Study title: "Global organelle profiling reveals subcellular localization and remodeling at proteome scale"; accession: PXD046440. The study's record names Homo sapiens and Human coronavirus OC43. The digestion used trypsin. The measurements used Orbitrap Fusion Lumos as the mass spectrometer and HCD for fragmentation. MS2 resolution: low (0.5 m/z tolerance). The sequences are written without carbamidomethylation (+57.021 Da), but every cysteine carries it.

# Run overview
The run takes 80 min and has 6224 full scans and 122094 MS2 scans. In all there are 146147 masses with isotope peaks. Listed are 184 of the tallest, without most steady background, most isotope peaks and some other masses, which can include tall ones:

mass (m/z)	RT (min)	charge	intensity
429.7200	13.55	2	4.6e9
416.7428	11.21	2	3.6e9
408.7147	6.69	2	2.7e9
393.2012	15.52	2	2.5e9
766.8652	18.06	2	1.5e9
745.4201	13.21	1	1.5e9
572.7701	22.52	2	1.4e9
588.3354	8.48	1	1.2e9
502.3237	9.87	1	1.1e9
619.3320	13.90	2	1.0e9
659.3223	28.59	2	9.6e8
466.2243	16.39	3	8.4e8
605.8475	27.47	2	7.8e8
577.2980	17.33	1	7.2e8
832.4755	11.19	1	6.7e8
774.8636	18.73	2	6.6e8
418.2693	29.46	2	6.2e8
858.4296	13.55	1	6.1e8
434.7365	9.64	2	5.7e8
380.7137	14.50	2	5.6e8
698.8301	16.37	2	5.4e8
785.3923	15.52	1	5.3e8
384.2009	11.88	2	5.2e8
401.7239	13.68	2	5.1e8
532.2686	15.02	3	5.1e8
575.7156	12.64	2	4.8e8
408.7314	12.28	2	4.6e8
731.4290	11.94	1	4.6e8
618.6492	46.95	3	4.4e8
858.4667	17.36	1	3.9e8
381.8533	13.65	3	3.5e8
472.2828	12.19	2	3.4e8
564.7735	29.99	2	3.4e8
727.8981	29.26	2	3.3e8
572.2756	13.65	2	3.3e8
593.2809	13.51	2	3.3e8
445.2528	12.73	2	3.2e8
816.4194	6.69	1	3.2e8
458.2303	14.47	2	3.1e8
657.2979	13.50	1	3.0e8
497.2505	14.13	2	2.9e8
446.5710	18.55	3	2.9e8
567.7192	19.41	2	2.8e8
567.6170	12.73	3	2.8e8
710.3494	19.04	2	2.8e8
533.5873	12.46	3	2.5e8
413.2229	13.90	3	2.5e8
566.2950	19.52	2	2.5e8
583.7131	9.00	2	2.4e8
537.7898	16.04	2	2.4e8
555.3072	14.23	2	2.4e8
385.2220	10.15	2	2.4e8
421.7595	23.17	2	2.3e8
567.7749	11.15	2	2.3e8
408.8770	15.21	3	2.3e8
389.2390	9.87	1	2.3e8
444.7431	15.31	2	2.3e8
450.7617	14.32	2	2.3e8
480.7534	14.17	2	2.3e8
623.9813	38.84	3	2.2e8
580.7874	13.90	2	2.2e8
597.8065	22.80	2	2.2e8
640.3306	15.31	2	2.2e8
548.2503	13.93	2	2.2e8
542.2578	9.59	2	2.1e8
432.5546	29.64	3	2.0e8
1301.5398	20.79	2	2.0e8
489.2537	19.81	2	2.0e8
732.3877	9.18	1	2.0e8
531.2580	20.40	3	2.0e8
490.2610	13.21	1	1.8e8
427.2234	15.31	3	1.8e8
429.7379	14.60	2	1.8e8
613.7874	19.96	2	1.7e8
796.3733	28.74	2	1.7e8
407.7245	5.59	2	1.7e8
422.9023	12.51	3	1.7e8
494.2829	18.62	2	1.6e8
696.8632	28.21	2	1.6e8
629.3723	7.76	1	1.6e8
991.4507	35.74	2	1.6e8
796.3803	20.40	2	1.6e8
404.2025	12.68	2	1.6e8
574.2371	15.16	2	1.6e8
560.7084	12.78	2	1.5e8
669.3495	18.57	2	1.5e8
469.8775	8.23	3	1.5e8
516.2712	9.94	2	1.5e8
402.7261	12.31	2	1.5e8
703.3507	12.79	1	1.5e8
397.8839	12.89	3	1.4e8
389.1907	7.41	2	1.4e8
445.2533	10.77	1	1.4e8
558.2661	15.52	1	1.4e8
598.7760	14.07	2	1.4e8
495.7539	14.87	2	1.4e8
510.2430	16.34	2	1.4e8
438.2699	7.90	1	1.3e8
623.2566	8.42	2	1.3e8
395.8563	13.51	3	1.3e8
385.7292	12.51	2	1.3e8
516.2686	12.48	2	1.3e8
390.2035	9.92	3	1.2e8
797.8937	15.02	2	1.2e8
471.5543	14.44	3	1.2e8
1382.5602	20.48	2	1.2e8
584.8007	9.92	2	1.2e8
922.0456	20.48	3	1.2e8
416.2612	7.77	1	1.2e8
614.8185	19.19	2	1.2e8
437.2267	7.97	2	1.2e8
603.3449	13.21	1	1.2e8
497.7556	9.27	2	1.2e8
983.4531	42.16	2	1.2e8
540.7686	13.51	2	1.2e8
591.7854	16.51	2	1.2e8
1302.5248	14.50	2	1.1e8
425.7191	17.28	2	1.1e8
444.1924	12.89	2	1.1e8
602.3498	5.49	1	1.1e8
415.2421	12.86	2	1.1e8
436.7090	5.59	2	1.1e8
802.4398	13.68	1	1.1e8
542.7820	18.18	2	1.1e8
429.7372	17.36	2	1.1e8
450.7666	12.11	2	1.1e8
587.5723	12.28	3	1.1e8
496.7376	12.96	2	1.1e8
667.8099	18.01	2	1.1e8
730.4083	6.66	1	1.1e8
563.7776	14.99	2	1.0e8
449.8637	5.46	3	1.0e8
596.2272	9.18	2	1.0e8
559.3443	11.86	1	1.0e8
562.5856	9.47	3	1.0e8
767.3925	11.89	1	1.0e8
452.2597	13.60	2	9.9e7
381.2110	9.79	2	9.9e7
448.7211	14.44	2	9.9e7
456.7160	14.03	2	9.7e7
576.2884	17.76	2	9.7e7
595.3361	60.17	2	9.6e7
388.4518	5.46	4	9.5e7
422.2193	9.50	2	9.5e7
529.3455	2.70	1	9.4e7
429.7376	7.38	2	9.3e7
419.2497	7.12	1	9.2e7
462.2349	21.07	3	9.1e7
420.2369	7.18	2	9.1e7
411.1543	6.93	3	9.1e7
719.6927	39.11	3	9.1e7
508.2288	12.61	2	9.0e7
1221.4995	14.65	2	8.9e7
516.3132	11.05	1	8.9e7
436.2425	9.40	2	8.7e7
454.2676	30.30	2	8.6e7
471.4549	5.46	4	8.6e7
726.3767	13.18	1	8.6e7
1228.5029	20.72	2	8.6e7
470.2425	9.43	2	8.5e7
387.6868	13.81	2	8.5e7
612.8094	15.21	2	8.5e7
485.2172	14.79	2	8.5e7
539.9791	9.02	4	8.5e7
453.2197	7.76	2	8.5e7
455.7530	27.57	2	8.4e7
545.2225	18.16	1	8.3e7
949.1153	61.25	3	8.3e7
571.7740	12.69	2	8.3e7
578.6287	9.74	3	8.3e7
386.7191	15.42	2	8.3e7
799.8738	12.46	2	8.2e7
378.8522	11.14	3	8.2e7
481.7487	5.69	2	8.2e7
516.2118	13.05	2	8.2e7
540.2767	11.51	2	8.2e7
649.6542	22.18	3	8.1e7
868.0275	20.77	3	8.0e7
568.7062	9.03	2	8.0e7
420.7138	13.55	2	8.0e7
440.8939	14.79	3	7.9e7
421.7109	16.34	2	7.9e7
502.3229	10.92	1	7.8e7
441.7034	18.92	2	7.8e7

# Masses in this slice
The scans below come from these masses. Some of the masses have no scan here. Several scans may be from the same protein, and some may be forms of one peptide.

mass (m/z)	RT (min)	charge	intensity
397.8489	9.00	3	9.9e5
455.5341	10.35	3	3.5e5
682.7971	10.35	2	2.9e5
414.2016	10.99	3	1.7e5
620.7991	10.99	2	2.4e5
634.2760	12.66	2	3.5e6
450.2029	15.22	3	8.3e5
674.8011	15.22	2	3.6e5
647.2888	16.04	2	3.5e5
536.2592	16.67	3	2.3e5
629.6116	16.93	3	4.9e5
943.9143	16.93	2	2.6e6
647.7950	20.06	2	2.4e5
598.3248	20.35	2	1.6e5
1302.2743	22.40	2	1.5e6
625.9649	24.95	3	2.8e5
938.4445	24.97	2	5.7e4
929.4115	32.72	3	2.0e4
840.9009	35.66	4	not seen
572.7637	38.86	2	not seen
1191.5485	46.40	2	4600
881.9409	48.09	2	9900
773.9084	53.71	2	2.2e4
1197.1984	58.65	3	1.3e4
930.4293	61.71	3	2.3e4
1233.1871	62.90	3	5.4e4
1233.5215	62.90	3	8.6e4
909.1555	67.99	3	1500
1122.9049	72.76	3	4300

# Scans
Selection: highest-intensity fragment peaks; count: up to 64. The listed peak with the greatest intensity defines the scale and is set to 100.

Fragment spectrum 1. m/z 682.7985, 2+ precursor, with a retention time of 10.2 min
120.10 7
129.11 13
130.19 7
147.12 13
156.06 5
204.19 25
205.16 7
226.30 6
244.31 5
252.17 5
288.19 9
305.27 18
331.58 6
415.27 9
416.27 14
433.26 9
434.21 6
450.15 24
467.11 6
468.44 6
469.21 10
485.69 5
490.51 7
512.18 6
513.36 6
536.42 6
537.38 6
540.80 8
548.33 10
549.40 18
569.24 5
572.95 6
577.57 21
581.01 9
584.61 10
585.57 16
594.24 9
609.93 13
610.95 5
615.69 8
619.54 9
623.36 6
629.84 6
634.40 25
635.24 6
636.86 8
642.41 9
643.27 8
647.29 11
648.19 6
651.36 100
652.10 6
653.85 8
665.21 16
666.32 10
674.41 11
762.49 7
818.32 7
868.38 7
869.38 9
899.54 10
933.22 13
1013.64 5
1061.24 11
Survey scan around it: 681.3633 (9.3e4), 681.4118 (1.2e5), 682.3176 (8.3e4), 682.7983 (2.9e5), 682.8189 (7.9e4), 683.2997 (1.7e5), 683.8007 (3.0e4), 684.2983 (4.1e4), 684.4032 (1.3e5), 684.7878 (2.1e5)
Peptide candidates:
1) FGM(+15.99)DHNVDQTGK: 99%
Protein: R3H domain-containing protein 2 (R3HDM2, Q9Y2K5)
Fragment matches: [(147.12, "y1"), (204.19, "y2"), (305.27, "y3"), (433.26, "y4"), (548.33, "y5"), (647.29, "y6"), (1013.64, "y9"), (581.01, "y10^2"), (205.16, "b2"), (467.11, "b4"), (129.11, "y1-H2O"), (288.19, "y3-NH3"), (415.27, "y4-H2O"), (416.27, "y4-NH3"), (450.15, "b4-NH3 or y8^2")]

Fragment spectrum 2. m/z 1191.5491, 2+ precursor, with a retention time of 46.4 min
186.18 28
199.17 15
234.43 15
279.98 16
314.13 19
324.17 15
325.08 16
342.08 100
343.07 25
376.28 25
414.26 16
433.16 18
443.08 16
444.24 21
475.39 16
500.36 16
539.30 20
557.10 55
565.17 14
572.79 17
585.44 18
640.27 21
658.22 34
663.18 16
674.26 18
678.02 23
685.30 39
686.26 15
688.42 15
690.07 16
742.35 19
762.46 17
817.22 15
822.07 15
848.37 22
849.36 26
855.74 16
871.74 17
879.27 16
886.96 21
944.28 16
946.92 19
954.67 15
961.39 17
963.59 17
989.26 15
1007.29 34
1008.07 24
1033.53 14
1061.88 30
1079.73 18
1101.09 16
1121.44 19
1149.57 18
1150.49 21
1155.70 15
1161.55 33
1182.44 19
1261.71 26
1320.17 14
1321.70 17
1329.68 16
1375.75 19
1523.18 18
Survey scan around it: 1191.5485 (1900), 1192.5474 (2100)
Peptide candidates:
1) STGKPTLYN(+0.98)VSLIM(+15.99)SDTGGTCY: 80%
2) something else: 20%
Fragment matches: [(342.08, "y2"), (443.08, "y3"), (557.10, "y5"), (658.22, "y6"), (1007.29, "y9"), (685.30, "b7"), (848.37, "b8"), (1149.57, "b11"), (1375.75, "b13"), (688.42, "b13^2"), (1101.09, "b21^2"), (989.26, "y9-H2O"), (1182.44, "prec-H2O^2"), (686.26, "b7 iso1")]

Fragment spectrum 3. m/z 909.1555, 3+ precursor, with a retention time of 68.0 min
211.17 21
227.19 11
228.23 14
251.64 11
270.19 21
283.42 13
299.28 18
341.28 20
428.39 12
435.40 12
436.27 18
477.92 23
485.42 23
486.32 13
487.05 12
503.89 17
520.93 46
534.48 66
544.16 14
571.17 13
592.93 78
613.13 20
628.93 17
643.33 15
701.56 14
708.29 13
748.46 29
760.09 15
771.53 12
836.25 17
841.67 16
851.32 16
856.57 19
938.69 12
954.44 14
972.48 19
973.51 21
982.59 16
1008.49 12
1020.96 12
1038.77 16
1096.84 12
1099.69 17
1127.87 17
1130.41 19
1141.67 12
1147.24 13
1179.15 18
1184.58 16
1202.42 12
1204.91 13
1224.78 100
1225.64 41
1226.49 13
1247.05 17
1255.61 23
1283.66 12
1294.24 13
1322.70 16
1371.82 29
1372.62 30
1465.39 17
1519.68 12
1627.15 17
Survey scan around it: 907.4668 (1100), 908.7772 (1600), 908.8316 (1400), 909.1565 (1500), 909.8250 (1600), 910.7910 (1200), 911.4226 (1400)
Peptide candidates:
1) HSDLAALYTIVAVFPSPLAAQNASLR: 90%
Protein: R3H domain-containing protein 2 (R3HDM2, Q9Y2K5)
Fragment matches: [(520.93, "y10^2"), (1224.78, "y12"), (613.13, "y12^2"), (1371.82, "y13"), (771.53, "y15^2"), (227.19, "b4^2"), (708.29, "b7"), (436.27, "b8^2"), (972.48, "b9"), (487.05, "b9^2"), (1184.58, "b11"), (592.93, "b11^2"), (1255.61, "b12"), (270.19, "y2-H2O"), (428.39, "y4-H2O"), (954.44, "b9-H2O"), (534.48, "b10-H2O^2"), (1225.64, "y12 iso1")]

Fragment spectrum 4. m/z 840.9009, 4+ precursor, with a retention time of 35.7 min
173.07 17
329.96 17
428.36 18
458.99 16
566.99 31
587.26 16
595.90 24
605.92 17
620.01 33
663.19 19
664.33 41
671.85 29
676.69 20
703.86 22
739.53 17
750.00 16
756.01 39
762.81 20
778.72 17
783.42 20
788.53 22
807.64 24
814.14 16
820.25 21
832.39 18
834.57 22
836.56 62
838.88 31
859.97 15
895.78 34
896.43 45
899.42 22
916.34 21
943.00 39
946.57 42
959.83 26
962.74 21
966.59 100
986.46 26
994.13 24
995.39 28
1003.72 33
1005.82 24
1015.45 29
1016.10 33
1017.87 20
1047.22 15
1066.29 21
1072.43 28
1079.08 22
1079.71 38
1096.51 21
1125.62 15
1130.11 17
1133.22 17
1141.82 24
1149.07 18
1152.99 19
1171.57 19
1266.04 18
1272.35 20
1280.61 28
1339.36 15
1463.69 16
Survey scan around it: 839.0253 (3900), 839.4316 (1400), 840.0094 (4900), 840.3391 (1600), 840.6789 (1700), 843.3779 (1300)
Peptide candidates:
1) VVRPDSELGERPPEDNQSFQYDHEAFLGK at M+1: 45%
2) VVRPDSELGERPPEDNQSFQ(+0.98)YDHEAFLGK: 35%
3) VVRPDSELGERPPEDNQ(+0.98)SFQYDHEAFLGK: 5%
4) something else: 15%
Protein: Reticulocalbin-1 (RCN1, Q15293)
Fragment matches, taking the likeliest candidate: [(664.33, "y6"), (916.34, "y8"), (458.99, "y8^2"), (1079.71, "y9"), (859.97, "y22^3"), (783.42, "b7"), (896.43, "b8"), (620.01, "b11^2"), (838.88, "b15^2"), (895.78, "b16^2"), (959.83, "b17^2"), (1003.72, "b18^2"), (899.42, "y8-NH3 or b23^3")]

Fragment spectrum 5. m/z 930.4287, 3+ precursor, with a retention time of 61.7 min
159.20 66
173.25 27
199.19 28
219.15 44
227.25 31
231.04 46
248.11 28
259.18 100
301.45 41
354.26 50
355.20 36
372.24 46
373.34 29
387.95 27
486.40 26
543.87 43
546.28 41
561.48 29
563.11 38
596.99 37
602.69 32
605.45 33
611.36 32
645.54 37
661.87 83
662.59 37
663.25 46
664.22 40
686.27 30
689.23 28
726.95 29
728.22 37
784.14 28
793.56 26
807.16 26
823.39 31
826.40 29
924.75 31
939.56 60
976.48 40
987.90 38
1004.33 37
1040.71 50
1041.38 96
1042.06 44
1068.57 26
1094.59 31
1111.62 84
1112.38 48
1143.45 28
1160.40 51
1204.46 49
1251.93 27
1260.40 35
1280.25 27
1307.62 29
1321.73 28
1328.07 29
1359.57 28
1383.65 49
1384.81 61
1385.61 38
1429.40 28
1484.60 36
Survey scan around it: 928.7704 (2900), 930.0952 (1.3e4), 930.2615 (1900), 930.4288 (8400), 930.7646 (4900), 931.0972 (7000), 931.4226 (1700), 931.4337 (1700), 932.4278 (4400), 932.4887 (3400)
Peptide candidates:
1) EEILENWNMFVGSQATNYGEDLTK at M+1: 30%
2) EEILENWN(+0.98)MFVGSQATNYGEDLTK: 25%
3) EEILEN(+0.98)WNMFVGSQATNYGEDLTK: 20%
4) something else: 25%
Protein: Reticulocalbin-1 (RCN1, Q15293), if the peptide is right
Fragment matches, taking the likeliest candidate: [(248.11, "y2"), (605.45, "y5"), (662.59, "y6"), (939.56, "y8"), (1040.71, "y9"), (1111.62, "y10"), (1383.65, "y13"), (259.18, "b2"), (372.24, "b3"), (354.26, "b3-H2O"), (159.20, "immonium W")]

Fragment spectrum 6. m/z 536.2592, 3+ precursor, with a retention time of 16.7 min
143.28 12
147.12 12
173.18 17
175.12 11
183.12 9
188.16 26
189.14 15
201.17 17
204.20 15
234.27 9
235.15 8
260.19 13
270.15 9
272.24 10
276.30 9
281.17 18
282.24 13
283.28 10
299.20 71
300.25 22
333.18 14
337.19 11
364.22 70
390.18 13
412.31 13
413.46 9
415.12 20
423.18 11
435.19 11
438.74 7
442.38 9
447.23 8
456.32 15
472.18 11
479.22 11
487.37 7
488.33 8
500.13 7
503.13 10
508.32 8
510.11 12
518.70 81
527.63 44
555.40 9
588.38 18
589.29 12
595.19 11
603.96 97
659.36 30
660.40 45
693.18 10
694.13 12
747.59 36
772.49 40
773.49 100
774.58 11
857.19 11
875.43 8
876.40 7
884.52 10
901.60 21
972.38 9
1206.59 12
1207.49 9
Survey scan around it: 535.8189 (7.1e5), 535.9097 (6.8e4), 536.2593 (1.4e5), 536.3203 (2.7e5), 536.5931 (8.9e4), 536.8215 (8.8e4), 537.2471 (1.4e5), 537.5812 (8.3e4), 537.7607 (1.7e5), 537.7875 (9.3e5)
Peptide candidates:
1) ISSIPHDLCHNGEK: 99%
Protein: Stromal interaction molecule 2 (STIM2, Q9P246)
Fragment matches: [(147.12, "y1"), (276.30, "y2"), (333.18, "y3"), (447.23, "y4"), (972.38, "y8"), (555.40, "y9^2"), (1206.59, "y10"), (603.96, "y10^2"), (660.40, "y11^2"), (747.59, "y13^2"), (201.17, "b2"), (183.12, "b2-H2O"), (270.15, "b3-H2O"), (173.18, "a2"), (260.19, "a3"), (1207.49, "y10 iso1")]

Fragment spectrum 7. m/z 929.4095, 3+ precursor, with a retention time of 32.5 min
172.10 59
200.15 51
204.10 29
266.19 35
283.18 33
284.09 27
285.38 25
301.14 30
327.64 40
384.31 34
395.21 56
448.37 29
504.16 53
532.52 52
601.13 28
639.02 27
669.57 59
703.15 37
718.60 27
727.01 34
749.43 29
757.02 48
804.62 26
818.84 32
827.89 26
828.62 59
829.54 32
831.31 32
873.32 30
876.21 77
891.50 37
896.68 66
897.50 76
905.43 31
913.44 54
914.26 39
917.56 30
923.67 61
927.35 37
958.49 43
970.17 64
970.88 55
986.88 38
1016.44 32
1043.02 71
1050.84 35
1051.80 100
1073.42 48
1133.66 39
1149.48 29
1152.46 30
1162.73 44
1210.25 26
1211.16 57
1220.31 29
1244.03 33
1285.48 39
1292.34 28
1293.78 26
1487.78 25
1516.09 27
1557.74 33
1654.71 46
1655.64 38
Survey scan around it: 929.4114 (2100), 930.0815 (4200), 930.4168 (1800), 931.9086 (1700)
Peptide candidates:
1) QATYGYYLGNPAEFHDSSDHHTFK at M+1: 35%
2) QATYGYYLGN(+0.98)PAEFHDSSDHHTFK: 35%
3) something else: 30%
Either deamidation, or the instrument picked a heavier isotope.
Protein: Reticulocalbin-1 (RCN1, Q15293), if the peptide is right
Fragment matches, taking the likeliest candidate: [(395.21, "y3"), (532.52, "y4"), (669.57, "y5"), (958.49, "y8"), (1073.42, "y9"), (1557.74, "y13"), (1654.71, "y14"), (827.89, "y14^2"), (913.44, "y16^2"), (970.17, "y17^2"), (1051.80, "y18^2"), (1293.78, "y22^2"), (200.15, "b2"), (301.14, "b3"), (283.18, "b3-H2O"), (172.10, "a2"), (1655.64, "y14 iso1")]

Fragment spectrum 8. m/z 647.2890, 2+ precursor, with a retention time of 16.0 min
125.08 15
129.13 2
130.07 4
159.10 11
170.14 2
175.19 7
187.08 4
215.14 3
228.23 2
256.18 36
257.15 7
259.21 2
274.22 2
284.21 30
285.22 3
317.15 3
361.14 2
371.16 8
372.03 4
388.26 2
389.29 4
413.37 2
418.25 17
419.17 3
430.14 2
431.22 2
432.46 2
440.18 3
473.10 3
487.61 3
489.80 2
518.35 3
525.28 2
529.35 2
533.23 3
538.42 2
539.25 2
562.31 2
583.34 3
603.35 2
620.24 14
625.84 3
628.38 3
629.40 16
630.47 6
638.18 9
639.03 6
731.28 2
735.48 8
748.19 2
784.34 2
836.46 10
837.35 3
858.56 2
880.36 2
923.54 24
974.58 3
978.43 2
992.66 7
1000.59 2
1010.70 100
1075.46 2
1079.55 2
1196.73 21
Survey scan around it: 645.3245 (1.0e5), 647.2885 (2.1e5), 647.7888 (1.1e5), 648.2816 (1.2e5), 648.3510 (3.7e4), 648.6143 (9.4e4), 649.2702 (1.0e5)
Peptide candidates:
1) PWSSTDSDGSVR: 99%
Protein: R3H domain-containing protein 2 (R3HDM2, Q9Y2K5)
Fragment matches: [(175.19, "y1"), (274.22, "y2"), (361.14, "y3"), (418.25, "y4"), (533.23, "y5"), (620.24, "y6"), (735.48, "y7"), (836.46, "y8"), (923.54, "y9"), (1010.70, "y10"), (1196.73, "y11"), (284.21, "b2"), (371.16, "b3"), (603.35, "y6-NH3"), (440.18, "b4-H2O"), (256.18, "a2"), (430.14, "a4"), (638.18, "prec-H2O^2"), (159.10, "immonium W"), (419.17, "y4 iso1"), (837.35, "y8 iso1")]

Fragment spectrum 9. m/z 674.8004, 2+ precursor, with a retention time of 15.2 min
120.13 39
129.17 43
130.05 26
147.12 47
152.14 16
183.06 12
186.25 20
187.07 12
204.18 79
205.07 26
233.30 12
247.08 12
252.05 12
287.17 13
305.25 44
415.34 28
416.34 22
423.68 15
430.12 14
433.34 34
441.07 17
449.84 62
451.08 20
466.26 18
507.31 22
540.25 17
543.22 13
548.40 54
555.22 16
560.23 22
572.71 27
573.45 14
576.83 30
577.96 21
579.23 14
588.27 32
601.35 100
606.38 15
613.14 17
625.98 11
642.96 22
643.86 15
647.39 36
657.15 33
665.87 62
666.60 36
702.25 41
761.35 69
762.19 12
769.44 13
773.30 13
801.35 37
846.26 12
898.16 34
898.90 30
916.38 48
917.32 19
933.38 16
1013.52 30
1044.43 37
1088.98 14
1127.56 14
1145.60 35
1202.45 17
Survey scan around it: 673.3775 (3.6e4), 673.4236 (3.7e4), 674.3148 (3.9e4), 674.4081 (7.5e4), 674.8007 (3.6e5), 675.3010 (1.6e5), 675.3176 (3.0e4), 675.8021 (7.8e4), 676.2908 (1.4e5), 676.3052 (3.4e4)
Relative to scan 1, this peptide measures about 16.00 Da lighter. Recurring here: scan 1's y1, y2, y3, y4, y5, y6 and y9. Moved by the same mass, divided by the ion's charge: that scan's y10^2 to 572.71.
Peptide candidates:
1) FGMDHNVDQTGK: 99%
Protein: R3H domain-containing protein 2 (R3HDM2, Q9Y2K5)
Fragment matches: [(147.12, "y1"), (204.18, "y2"), (305.25, "y3"), (433.34, "y4"), (548.40, "y5"), (647.39, "y6"), (761.35, "y7"), (449.84, "y8^2"), (1013.52, "y9"), (507.31, "y9^2"), (572.71, "y10^2"), (601.35, "y11^2"), (588.27, "b5"), (702.25, "b6"), (801.35, "b7"), (916.38, "b8"), (1044.43, "b9"), (1145.60, "b10"), (1202.45, "b11"), (129.17, "y1-H2O"), (186.25, "y2-H2O"), (287.17, "y3-H2O"), (415.34, "y4-H2O"), (560.23, "a5"), (1127.56, "y10-NH3 or b10-H2O"), (665.87, "prec-H2O^2"), (762.19, "y7 iso1"), (917.32, "b8 iso1")]

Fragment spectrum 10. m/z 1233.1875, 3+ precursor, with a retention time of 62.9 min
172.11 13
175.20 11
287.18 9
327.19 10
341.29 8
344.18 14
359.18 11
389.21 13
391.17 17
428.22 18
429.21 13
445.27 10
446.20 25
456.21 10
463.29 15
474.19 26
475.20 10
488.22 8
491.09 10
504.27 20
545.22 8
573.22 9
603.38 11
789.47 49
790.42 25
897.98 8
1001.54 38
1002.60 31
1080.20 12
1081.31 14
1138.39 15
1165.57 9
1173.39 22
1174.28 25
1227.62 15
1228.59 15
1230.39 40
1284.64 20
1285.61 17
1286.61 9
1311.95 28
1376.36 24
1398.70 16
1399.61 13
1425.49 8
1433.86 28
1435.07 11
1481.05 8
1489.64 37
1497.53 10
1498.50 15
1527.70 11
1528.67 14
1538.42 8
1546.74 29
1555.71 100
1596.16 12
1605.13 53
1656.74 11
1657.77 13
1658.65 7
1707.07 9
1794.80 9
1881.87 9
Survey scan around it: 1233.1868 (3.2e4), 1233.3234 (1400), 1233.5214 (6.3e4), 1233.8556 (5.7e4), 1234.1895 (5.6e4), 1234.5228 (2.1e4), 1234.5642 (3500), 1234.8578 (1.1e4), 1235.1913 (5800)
Peptide candidates:
1) NGDGFVDQDEYIADMFSHEENGPEPDWVLSER: 99%
Protein: Reticulocalbin-1 (RCN1, Q15293)
Fragment matches: [(175.20, "y1"), (391.17, "y3"), (504.27, "y4"), (603.38, "y5"), (789.47, "y6"), (1001.54, "y8"), (1227.62, "y10"), (1284.64, "y11"), (1398.70, "y12"), (1527.70, "y13"), (1656.74, "y14"), (1080.20, "y18^2"), (1173.39, "y20^2"), (1497.53, "y25^2"), (172.11, "b2"), (344.18, "b4"), (491.09, "b5"), (327.19, "b4-NH3"), (474.19, "b5-NH3"), (573.22, "b6-NH3"), (287.18, "b3 or y2-NH3"), (475.20, "b5-NH3 iso1"), (790.42, "y6 iso1"), (1002.60, "y8 iso1"), (1285.61, "y11 iso1"), (1399.61, "y12 iso1"), (1657.77, "y14 iso1")]

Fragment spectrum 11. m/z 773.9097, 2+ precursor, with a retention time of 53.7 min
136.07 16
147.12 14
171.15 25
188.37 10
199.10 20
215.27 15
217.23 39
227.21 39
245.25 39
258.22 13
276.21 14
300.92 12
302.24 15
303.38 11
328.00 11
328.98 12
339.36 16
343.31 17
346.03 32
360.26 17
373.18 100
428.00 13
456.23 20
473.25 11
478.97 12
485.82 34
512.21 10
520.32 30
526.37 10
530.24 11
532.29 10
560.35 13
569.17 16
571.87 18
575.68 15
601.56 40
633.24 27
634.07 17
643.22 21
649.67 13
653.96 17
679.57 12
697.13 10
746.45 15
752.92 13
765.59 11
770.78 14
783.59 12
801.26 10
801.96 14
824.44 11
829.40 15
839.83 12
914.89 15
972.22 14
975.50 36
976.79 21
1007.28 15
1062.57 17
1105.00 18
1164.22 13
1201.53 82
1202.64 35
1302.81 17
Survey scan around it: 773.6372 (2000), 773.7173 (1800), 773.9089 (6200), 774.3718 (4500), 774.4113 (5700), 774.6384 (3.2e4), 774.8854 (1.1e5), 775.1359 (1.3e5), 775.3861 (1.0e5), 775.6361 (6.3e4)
Peptide candidates:
1) FPTPESAALLFPEK: 99%
Protein: DEP domain-containing protein 1B (DEPDC1B, Q8WUY9)
Fragment matches: [(147.12, "y1"), (276.21, "y2"), (373.18, "y3"), (520.32, "y4"), (633.24, "y5"), (746.45, "y6"), (975.50, "y9"), (1201.53, "y11"), (601.56, "y11^2"), (1302.81, "y12"), (245.25, "b2"), (346.03, "b3"), (801.26, "b8"), (227.21, "b2-H2O"), (328.00, "b3-H2O"), (217.23, "a2"), (1202.64, "y11 iso1")]

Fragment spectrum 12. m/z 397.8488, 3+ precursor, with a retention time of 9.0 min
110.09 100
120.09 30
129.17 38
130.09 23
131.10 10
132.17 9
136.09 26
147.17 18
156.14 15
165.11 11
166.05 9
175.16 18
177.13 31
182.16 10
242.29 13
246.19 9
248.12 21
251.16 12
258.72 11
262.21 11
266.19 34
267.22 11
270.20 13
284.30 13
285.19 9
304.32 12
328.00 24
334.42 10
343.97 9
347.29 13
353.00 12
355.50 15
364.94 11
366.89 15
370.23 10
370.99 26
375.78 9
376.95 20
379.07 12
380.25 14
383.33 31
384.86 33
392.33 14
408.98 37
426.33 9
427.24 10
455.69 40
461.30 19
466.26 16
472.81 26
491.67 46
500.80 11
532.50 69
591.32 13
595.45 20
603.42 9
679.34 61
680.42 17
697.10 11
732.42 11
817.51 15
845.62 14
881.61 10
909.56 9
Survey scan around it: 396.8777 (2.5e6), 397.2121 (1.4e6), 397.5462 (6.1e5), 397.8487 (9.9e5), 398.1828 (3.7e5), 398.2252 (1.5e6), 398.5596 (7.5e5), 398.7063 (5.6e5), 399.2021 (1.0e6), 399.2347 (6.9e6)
Peptide candidates:
1) SCGAHFANTAR: 99%
Protein: E3 ubiquitin-protein ligase rififylin (RFFL, Q8WZ73)
Fragment matches: [(175.16, "y1"), (246.19, "y2"), (347.29, "y3"), (461.30, "y4"), (532.50, "y5"), (679.34, "y6"), (408.98, "y7^2"), (472.81, "y9^2"), (248.12, "b2"), (110.09, "immonium H"), (120.09, "immonium F"), (680.42, "y6 iso1")]

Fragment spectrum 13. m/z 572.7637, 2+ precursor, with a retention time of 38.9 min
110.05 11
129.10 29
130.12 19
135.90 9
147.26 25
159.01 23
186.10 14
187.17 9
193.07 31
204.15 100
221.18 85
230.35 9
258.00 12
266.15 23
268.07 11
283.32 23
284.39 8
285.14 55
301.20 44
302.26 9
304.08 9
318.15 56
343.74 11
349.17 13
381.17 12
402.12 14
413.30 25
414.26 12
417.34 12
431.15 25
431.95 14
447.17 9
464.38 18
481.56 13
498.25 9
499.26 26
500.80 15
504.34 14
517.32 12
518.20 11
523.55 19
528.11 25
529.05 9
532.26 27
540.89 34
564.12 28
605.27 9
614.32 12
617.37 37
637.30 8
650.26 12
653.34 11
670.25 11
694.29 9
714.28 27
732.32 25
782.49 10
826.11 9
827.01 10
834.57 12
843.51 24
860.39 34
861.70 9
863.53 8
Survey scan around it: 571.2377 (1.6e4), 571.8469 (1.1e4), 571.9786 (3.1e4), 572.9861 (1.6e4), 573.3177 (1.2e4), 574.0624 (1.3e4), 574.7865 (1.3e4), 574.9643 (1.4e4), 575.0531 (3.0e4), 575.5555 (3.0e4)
Peptide candidates:
1) M(+15.99)HQDWLNGK: 99%
Fragment matches: [(147.26, "y1"), (204.15, "y2"), (318.15, "y3"), (617.37, "y5"), (732.32, "y6"), (860.39, "y7"), (499.26, "y8^2"), (285.14, "b2"), (528.11, "b4"), (714.28, "b5"), (129.10, "y1-H2O"), (186.10, "y2-H2O"), (301.20, "y3-NH3"), (413.30, "b3 or y4-H2O"), (110.05, "immonium H"), (159.01, "immonium W"), (529.05, "b4 iso1")]

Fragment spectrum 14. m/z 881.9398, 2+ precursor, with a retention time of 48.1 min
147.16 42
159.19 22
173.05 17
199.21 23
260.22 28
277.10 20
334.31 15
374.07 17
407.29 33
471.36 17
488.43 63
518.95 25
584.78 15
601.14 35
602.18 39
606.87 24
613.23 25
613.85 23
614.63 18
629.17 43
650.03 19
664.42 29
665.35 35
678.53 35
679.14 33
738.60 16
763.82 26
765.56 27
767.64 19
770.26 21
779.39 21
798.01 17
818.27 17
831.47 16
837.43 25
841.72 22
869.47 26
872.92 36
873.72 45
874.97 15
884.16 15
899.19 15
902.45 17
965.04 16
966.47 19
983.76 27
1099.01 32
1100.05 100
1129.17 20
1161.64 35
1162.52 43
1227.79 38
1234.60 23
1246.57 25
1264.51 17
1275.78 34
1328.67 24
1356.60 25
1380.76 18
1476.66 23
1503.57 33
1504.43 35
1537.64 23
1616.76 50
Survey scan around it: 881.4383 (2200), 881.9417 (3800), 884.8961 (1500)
Peptide candidates:
1) RTDDIPVWDQ(+0.98)EFLK: 90%
Protein: S-phase kinase-associated protein 1 (SKP1, P63208)
Fragment matches: [(147.16, "y1"), (260.22, "y2"), (407.29, "y3"), (665.35, "y5"), (966.47, "y7"), (1162.52, "y9"), (1275.78, "y10"), (488.43, "b4"), (601.14, "b5"), (983.76, "b8"), (1227.79, "b10"), (1356.60, "b11"), (679.14, "b11^2"), (1503.57, "b12"), (1616.76, "b13"), (471.36, "b4-NH3"), (779.39, "b7-H2O"), (1328.67, "a11"), (872.92, "prec-H2O^2"), (159.19, "immonium W"), (1504.43, "b12 iso1")]

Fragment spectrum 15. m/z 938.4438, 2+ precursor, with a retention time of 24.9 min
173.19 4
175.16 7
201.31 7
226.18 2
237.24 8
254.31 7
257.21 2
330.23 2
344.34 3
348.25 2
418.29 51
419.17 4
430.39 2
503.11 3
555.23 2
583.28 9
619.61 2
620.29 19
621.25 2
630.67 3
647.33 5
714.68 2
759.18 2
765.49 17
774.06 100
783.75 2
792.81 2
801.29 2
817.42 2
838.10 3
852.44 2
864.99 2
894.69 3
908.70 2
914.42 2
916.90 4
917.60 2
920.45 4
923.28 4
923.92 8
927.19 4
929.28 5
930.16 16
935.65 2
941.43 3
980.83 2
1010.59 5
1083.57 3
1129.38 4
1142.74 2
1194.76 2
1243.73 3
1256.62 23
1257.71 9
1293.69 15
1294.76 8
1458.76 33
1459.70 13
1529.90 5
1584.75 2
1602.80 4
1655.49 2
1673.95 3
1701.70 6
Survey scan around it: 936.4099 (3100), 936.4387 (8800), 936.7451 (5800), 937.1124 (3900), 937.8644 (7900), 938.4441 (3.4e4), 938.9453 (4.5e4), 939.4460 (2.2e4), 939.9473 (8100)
Against scan 8, this peptide measures about 582.31 Da heavier. Recurring here: scan 8's y1, y4, y6, y9 and y10.
Peptide candidates:
1) SLEPRPWSSTDSDGSVR: 99%
Protein: R3H domain-containing protein 2 (R3HDM2, Q9Y2K5)
Fragment matches: [(175.16, "y1"), (418.29, "y4"), (620.29, "y6"), (923.28, "y9"), (1010.59, "y10"), (1293.69, "y12"), (647.33, "y12^2"), (774.06, "y14^2"), (201.31, "b2"), (330.23, "b3"), (583.28, "b5"), (1256.62, "b11"), (1458.76, "b13"), (1602.80, "b15"), (1701.70, "b16"), (257.21, "y2-NH3"), (344.34, "y3-NH3"), (935.65, "b8-H2O"), (1584.75, "b15-H2O"), (173.19, "a2"), (555.23, "a5"), (419.17, "y4 iso1"), (621.25, "y6 iso1"), (1257.71, "b11 iso1"), (1294.76, "y12 iso1"), (1459.70, "b13 iso1")]

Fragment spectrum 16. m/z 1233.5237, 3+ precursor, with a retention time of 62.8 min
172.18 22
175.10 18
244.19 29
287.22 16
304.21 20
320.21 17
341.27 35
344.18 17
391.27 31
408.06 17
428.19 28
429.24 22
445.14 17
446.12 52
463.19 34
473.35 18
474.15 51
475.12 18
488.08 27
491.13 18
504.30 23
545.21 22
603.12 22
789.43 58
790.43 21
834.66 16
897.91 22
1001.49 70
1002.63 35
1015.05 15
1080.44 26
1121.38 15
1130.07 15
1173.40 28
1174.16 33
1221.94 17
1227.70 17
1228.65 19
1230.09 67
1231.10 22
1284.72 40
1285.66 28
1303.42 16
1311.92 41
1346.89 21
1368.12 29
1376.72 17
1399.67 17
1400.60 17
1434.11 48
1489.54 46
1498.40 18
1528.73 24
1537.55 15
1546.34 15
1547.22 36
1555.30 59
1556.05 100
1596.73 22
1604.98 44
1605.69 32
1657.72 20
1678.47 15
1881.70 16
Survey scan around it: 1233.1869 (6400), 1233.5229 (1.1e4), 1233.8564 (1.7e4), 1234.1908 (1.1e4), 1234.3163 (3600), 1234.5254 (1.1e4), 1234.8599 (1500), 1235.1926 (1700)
Compared with scan 10, this peptide measures about 1.01 Da heavier. Recurring here: that scan's y1, y3, y4, y6, y8, y11, y18^2 and y20^2.
Peptide candidates:
1) NGDGFVDQDEYIADMFSHEEN(+0.98)GPEPDWVLSER: 95%
Protein: Reticulocalbin-1 (RCN1, Q15293)
Fragment matches: [(175.10, "y1"), (304.21, "y2"), (391.27, "y3"), (504.30, "y4"), (789.43, "y6"), (1001.49, "y8"), (1284.72, "y11"), (1399.67, "y12"), (1528.73, "y13"), (1657.72, "y14"), (897.91, "y15^2"), (1881.70, "y16"), (1015.05, "y17^2"), (1080.44, "y18^2"), (1173.40, "y20^2"), (1230.09, "y21^2"), (1311.92, "y22^2"), (1434.11, "y24^2"), (1555.30, "y26^2"), (1604.98, "y27^2"), (1678.47, "y28^2"), (172.18, "b2"), (344.18, "b4"), (491.13, "b5"), (1546.34, "y26-H2O^2"), (473.35, "b5-H2O"), (474.15, "b5-NH3"), (287.22, "b3 or y2-NH3"), (475.12, "b5-NH3 iso1"), (790.43, "y6 iso1"), (1002.63, "y8 iso1"), (1285.66, "y11 iso1"), (1400.60, "y12 iso1")]

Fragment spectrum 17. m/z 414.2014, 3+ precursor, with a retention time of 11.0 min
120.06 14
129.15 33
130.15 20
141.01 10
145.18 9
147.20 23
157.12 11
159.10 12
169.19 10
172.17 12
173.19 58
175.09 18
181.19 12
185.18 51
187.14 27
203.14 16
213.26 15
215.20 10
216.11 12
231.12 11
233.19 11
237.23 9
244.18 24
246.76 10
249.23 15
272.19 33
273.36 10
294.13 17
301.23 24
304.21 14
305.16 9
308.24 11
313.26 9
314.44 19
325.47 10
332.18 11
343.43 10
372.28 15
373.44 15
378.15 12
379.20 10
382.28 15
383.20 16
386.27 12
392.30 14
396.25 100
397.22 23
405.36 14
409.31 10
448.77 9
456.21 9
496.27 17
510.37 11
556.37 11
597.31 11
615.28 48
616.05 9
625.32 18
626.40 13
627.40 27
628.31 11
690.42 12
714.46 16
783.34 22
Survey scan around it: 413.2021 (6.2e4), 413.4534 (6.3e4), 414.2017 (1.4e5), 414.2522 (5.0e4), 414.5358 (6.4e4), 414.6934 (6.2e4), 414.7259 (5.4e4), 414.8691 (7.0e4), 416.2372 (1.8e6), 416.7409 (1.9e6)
Peptide candidates:
1) DGATLGTESHPR: 99%
Protein: Protein sidekick-2 (SDK2, Q58EX2)
Fragment matches: [(175.09, "y1"), (272.19, "y2"), (409.31, "y3"), (496.27, "y4"), (625.32, "y5"), (783.34, "y7"), (448.77, "y8^2"), (244.18, "b3"), (373.44, "b8^2"), (157.12, "y1-H2O"), (216.11, "a3"), (173.19, "b2 or b4^2"), (392.30, "y7^2 or y3-NH3")]

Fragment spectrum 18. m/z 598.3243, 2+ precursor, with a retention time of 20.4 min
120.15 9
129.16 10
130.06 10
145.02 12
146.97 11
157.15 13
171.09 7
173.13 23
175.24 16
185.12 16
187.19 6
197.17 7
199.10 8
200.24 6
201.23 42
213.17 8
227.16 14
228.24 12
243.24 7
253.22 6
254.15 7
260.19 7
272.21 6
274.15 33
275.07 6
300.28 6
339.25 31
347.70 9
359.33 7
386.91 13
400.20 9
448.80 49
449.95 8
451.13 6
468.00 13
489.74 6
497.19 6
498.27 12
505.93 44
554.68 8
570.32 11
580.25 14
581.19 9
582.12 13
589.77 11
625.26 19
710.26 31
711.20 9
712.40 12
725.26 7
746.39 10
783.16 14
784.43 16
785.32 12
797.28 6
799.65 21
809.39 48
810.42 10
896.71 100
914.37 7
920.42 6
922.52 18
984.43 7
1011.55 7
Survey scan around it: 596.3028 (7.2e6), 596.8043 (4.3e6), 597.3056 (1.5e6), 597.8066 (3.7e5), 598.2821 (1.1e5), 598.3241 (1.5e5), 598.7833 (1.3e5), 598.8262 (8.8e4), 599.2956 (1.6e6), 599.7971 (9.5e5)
Peptide candidates:
1) SIVPSSPQPQR: 98%
Protein: Stromal interaction molecule 2 (STIM2, Q9P246)
Fragment matches: [(175.24, "y1"), (400.20, "y3"), (625.26, "y5"), (712.40, "y6"), (799.65, "y7"), (896.71, "y8"), (448.80, "y8^2"), (201.23, "b2"), (300.28, "b3"), (157.15, "y1-H2O"), (173.13, "a2"), (272.21, "a3")]

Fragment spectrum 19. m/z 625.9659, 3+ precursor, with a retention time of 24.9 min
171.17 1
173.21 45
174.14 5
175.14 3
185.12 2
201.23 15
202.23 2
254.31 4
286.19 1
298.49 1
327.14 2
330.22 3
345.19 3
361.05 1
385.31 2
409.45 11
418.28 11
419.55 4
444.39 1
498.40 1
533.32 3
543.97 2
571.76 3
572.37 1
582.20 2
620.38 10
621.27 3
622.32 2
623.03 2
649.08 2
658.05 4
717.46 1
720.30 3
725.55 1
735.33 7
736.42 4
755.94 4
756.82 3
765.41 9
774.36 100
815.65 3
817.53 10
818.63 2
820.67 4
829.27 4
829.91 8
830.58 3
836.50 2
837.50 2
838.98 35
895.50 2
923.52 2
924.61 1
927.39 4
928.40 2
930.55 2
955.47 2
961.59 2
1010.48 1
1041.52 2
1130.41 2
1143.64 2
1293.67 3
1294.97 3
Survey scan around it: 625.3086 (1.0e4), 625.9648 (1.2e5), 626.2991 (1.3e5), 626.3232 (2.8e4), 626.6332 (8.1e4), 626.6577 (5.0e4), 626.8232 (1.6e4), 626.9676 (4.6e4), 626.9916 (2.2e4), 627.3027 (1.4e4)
Same neutral mass as scan 15, in a different charge state and at about the same time. Shared peaks include scan 15's b2, b3, y4, y6, y9, y10, y12 and y14^2.
Peptide candidates:
1) SLEPRPWSSTDSDGSVR: 99%
Protein: R3H domain-containing protein 2 (R3HDM2, Q9Y2K5)
Fragment matches: [(418.28, "y4"), (533.32, "y5"), (620.38, "y6"), (735.33, "y7"), (836.50, "y8"), (923.52, "y9"), (1010.48, "y10"), (1293.67, "y12"), (774.36, "y14^2"), (201.23, "b2"), (330.22, "b3"), (173.21, "a2"), (621.27, "y6 iso1"), (736.42, "y7 iso1"), (924.61, "y9 iso1")]

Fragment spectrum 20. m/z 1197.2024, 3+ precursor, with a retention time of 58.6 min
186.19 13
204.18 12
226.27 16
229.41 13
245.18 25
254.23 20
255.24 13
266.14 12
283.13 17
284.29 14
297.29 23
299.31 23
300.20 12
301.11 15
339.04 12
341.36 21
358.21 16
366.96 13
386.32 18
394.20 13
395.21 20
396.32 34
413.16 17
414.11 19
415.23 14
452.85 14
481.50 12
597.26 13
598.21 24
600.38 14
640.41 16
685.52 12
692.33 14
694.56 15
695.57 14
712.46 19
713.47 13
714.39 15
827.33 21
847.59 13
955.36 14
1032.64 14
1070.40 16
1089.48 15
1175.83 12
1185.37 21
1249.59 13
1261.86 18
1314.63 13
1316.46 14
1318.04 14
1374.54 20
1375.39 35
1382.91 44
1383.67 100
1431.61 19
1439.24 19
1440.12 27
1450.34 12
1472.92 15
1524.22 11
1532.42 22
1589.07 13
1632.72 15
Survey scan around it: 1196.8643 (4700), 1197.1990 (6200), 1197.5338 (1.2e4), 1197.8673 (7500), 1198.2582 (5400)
Peptide candidates:
1) LGGSVLGQIPFLQNCEDEDSDEDDELDSVQHK at M+1: 80%
2) something else: 20%
Protein: Striatin-4 (STRN4, Q9NRL3), if the peptide is right
Fragment matches: [(598.21, "y5"), (955.36, "y8"), (1070.40, "y9"), (1185.37, "y10"), (1314.63, "y11"), (1382.91, "y23^2"), (1439.24, "y24^2"), (414.11, "b5"), (1318.04, "b24^2"), (1589.07, "b29^2"), (266.14, "y2-H2O"), (394.20, "y3-H2O")]

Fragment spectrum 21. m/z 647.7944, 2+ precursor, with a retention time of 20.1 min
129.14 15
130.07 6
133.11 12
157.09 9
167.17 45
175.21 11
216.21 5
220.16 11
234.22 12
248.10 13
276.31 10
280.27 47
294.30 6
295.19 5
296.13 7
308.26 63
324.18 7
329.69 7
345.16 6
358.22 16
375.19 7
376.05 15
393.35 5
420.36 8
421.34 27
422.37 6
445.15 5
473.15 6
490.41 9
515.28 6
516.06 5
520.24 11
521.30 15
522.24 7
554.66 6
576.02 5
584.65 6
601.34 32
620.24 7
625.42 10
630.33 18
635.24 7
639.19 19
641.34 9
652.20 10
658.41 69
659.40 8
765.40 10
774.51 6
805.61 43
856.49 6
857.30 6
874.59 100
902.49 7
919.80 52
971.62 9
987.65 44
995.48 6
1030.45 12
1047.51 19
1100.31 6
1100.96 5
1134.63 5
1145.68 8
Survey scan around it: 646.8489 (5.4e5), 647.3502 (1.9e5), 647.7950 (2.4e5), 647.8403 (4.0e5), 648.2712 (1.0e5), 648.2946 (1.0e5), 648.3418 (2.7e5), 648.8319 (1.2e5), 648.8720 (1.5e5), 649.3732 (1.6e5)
Peptide candidates:
1) CSQNFGPEVTR: 99%
Protein: DEP domain-containing protein 1B (DEPDC1B, Q8WUY9)
Fragment matches: [(175.21, "y1"), (276.31, "y2"), (375.19, "y3"), (601.34, "y5"), (658.41, "y6"), (329.69, "y6^2"), (805.61, "y7"), (919.80, "y8"), (1047.51, "y9"), (1134.63, "y10"), (248.10, "b2"), (376.05, "b3"), (490.41, "b4"), (157.09, "y1-H2O"), (641.34, "y6-NH3"), (1030.45, "y9-NH3"), (473.15, "b4-NH3"), (620.24, "b5-NH3"), (774.51, "b7-NH3"), (133.11, "a1"), (220.16, "a2"), (358.22, "b3-H2O or y3-NH3"), (659.40, "y6 iso1")]

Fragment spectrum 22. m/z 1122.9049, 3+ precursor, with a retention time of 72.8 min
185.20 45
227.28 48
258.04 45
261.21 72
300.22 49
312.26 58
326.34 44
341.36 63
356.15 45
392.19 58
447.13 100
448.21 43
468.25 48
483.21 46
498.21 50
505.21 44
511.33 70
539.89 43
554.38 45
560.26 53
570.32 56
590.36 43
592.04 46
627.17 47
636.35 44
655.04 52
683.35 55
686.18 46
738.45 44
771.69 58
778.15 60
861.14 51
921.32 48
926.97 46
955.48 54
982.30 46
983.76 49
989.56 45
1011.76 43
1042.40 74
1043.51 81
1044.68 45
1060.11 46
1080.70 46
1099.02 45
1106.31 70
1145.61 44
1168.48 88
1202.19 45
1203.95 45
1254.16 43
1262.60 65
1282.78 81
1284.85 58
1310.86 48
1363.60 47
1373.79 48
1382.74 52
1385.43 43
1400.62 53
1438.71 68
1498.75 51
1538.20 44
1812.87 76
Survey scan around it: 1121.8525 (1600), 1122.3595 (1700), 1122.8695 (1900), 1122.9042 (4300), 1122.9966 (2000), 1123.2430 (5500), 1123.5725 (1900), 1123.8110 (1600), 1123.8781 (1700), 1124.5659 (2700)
Peptide candidates:
1) VILNAATLTGAMDVALGSGATGVFTNSSWLWNK at M+1: 40%
2) VILNAATLTGAMDVALGSGATGVFTN(+0.98)SSWLWNK: 5%
3) something else: 55%
Either deamidation, or the instrument picked a heavier isotope.
Protein: Cytosol aminopeptidase (LAP3, P28838), if the peptide is right
Fragment matches, taking the likeliest candidate: [(261.21, "y2"), (447.13, "y3"), (560.26, "y4"), (1282.78, "y10"), (1438.71, "y12"), (326.34, "b3"), (511.33, "b5"), (683.35, "b7"), (778.15, "b16^2"), (1042.40, "b23^2"), (1310.86, "b28^2"), (185.20, "a2")]

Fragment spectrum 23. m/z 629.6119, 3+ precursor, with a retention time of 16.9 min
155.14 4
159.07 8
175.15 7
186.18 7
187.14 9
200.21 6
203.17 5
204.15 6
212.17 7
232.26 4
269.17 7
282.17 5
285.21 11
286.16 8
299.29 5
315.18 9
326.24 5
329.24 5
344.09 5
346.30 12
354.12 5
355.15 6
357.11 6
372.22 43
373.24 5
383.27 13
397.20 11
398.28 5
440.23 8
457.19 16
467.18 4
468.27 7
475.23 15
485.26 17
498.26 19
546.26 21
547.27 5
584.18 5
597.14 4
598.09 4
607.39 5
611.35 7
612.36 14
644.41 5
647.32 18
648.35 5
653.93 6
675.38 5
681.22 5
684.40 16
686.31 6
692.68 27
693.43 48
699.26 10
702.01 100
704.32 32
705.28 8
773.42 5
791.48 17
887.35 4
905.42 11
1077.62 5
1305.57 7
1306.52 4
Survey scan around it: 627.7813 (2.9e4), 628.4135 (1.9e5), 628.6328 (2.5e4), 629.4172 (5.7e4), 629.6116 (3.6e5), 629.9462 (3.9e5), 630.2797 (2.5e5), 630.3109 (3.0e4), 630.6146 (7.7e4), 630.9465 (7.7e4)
Peptide candidates:
1) DAQGLPGGGGGDNSGTAENGR: 99%
Protein: R3H domain-containing protein 2 (R3HDM2, Q9Y2K5)
Fragment matches: [(175.15, "y1"), (232.26, "y2"), (346.30, "y3"), (475.23, "y4"), (546.26, "y5"), (647.32, "y6"), (704.32, "y7"), (791.48, "y8"), (905.42, "y9"), (1077.62, "y11"), (1305.57, "y15"), (702.01, "y16^2"), (187.14, "b2"), (315.18, "b3"), (372.22, "b4"), (485.26, "b5"), (329.24, "y3-NH3"), (457.19, "y4-H2O"), (686.31, "y7-H2O"), (773.42, "y8-H2O"), (887.35, "y9-H2O"), (354.12, "b4-H2O"), (355.15, "b4-NH3"), (467.18, "b5-H2O"), (468.27, "b5-NH3"), (159.07, "a2"), (611.35, "a7"), (373.24, "b4 iso1"), (547.27, "y5 iso1"), (648.35, "y6 iso1"), (705.28, "y7 iso1"), (1306.52, "y15 iso1")]

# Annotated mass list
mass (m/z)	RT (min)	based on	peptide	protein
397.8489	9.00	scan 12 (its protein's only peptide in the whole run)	SCGAHFANTAR	RFFL (rests on one peptide)
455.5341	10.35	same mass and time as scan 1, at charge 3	FGM(+15.99)DHNVDQTGK	R3HDM2
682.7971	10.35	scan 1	FGM(+15.99)DHNVDQTGK	R3HDM2
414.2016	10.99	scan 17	DGATLGTESHPR	SDK2
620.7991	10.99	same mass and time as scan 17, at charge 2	DGATLGTESHPR	SDK2
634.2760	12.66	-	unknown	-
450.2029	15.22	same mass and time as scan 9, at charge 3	FGMDHNVDQTGK	R3HDM2
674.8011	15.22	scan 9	FGMDHNVDQTGK	R3HDM2
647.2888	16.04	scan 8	PWSSTDSDGSVR	R3HDM2
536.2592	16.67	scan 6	ISSIPHDLCHNGEK	STIM2
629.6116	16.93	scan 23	DAQGLPGGGGGDNSGTAENGR	R3HDM2
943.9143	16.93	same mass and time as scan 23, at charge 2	DAQGLPGGGGGDNSGTAENGR	R3HDM2
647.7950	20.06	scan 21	CSQNFGPEVTR	DEPDC1B
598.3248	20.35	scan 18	SIVPSSPQPQR	STIM2
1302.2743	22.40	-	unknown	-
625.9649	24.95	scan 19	SLEPRPWSSTDSDGSVR	R3HDM2
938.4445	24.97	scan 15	SLEPRPWSSTDSDGSVR	R3HDM2
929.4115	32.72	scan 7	QATYGYYLGNPAEFHDSSDHHTFK at M+1 (only a guess)	RCN1, if the peptide is right
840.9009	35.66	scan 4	VVRPDSELGERPPEDNQSFQYDHEAFLGK at M+1 (modification uncertain)	RCN1
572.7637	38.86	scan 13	M(+15.99)HQDWLNGK	-
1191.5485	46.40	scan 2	STGKPTLYN(+0.98)VSLIM(+15.99)SDTGGTCY (uncertain)	-
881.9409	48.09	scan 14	RTDDIPVWDQ(+0.98)EFLK	SKP1
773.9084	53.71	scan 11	FPTPESAALLFPEK	DEPDC1B
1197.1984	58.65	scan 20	LGGSVLGQIPFLQNCEDEDSDEDDELDSVQHK at M+1 (uncertain)	STRN4, if the peptide is right
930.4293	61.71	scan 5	EEILENWNMFVGSQATNYGEDLTK at M+1 (only a guess)	RCN1, if the peptide is right
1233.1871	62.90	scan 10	NGDGFVDQDEYIADMFSHEENGPEPDWVLSER	RCN1
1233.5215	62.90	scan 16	NGDGFVDQDEYIADMFSHEEN(+0.98)GPEPDWVLSER	RCN1
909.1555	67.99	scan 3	HSDLAALYTIVAVFPSPLAAQNASLR	R3HDM2
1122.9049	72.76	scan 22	VILNAATLTGAMDVALGSGATGVFTNSSWLWNK at M+1 (only a guess)	LAP3, if the peptide is right

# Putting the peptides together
- Scans 1, 3, 8, 9, 15, 19 and 23: 5 peptides of R3H domain-containing protein 2 (R3HDM2, Q9Y2K5). These scans cover residues 211-222, 322-338 and 902-948 of its 976 residues.
- Scans 4, 10 and 16: 2 peptides of Reticulocalbin-1 (RCN1, Q15293). These scans cover residues 38-66 and 218-249 of its 331 residues. Scans 5 and 7 may belong here too.
- Scans 6 and 18: 2 peptides of Stromal interaction molecule 2 (STIM2, Q9P246). These scans cover residues 518-528 and 717-730 of its 746 residues.
- Scans 11 and 21: 2 peptides of DEP domain-containing protein 1B (DEPDC1B, Q8WUY9). These scans cover residues 59-69 and 489-502 of its 529 residues.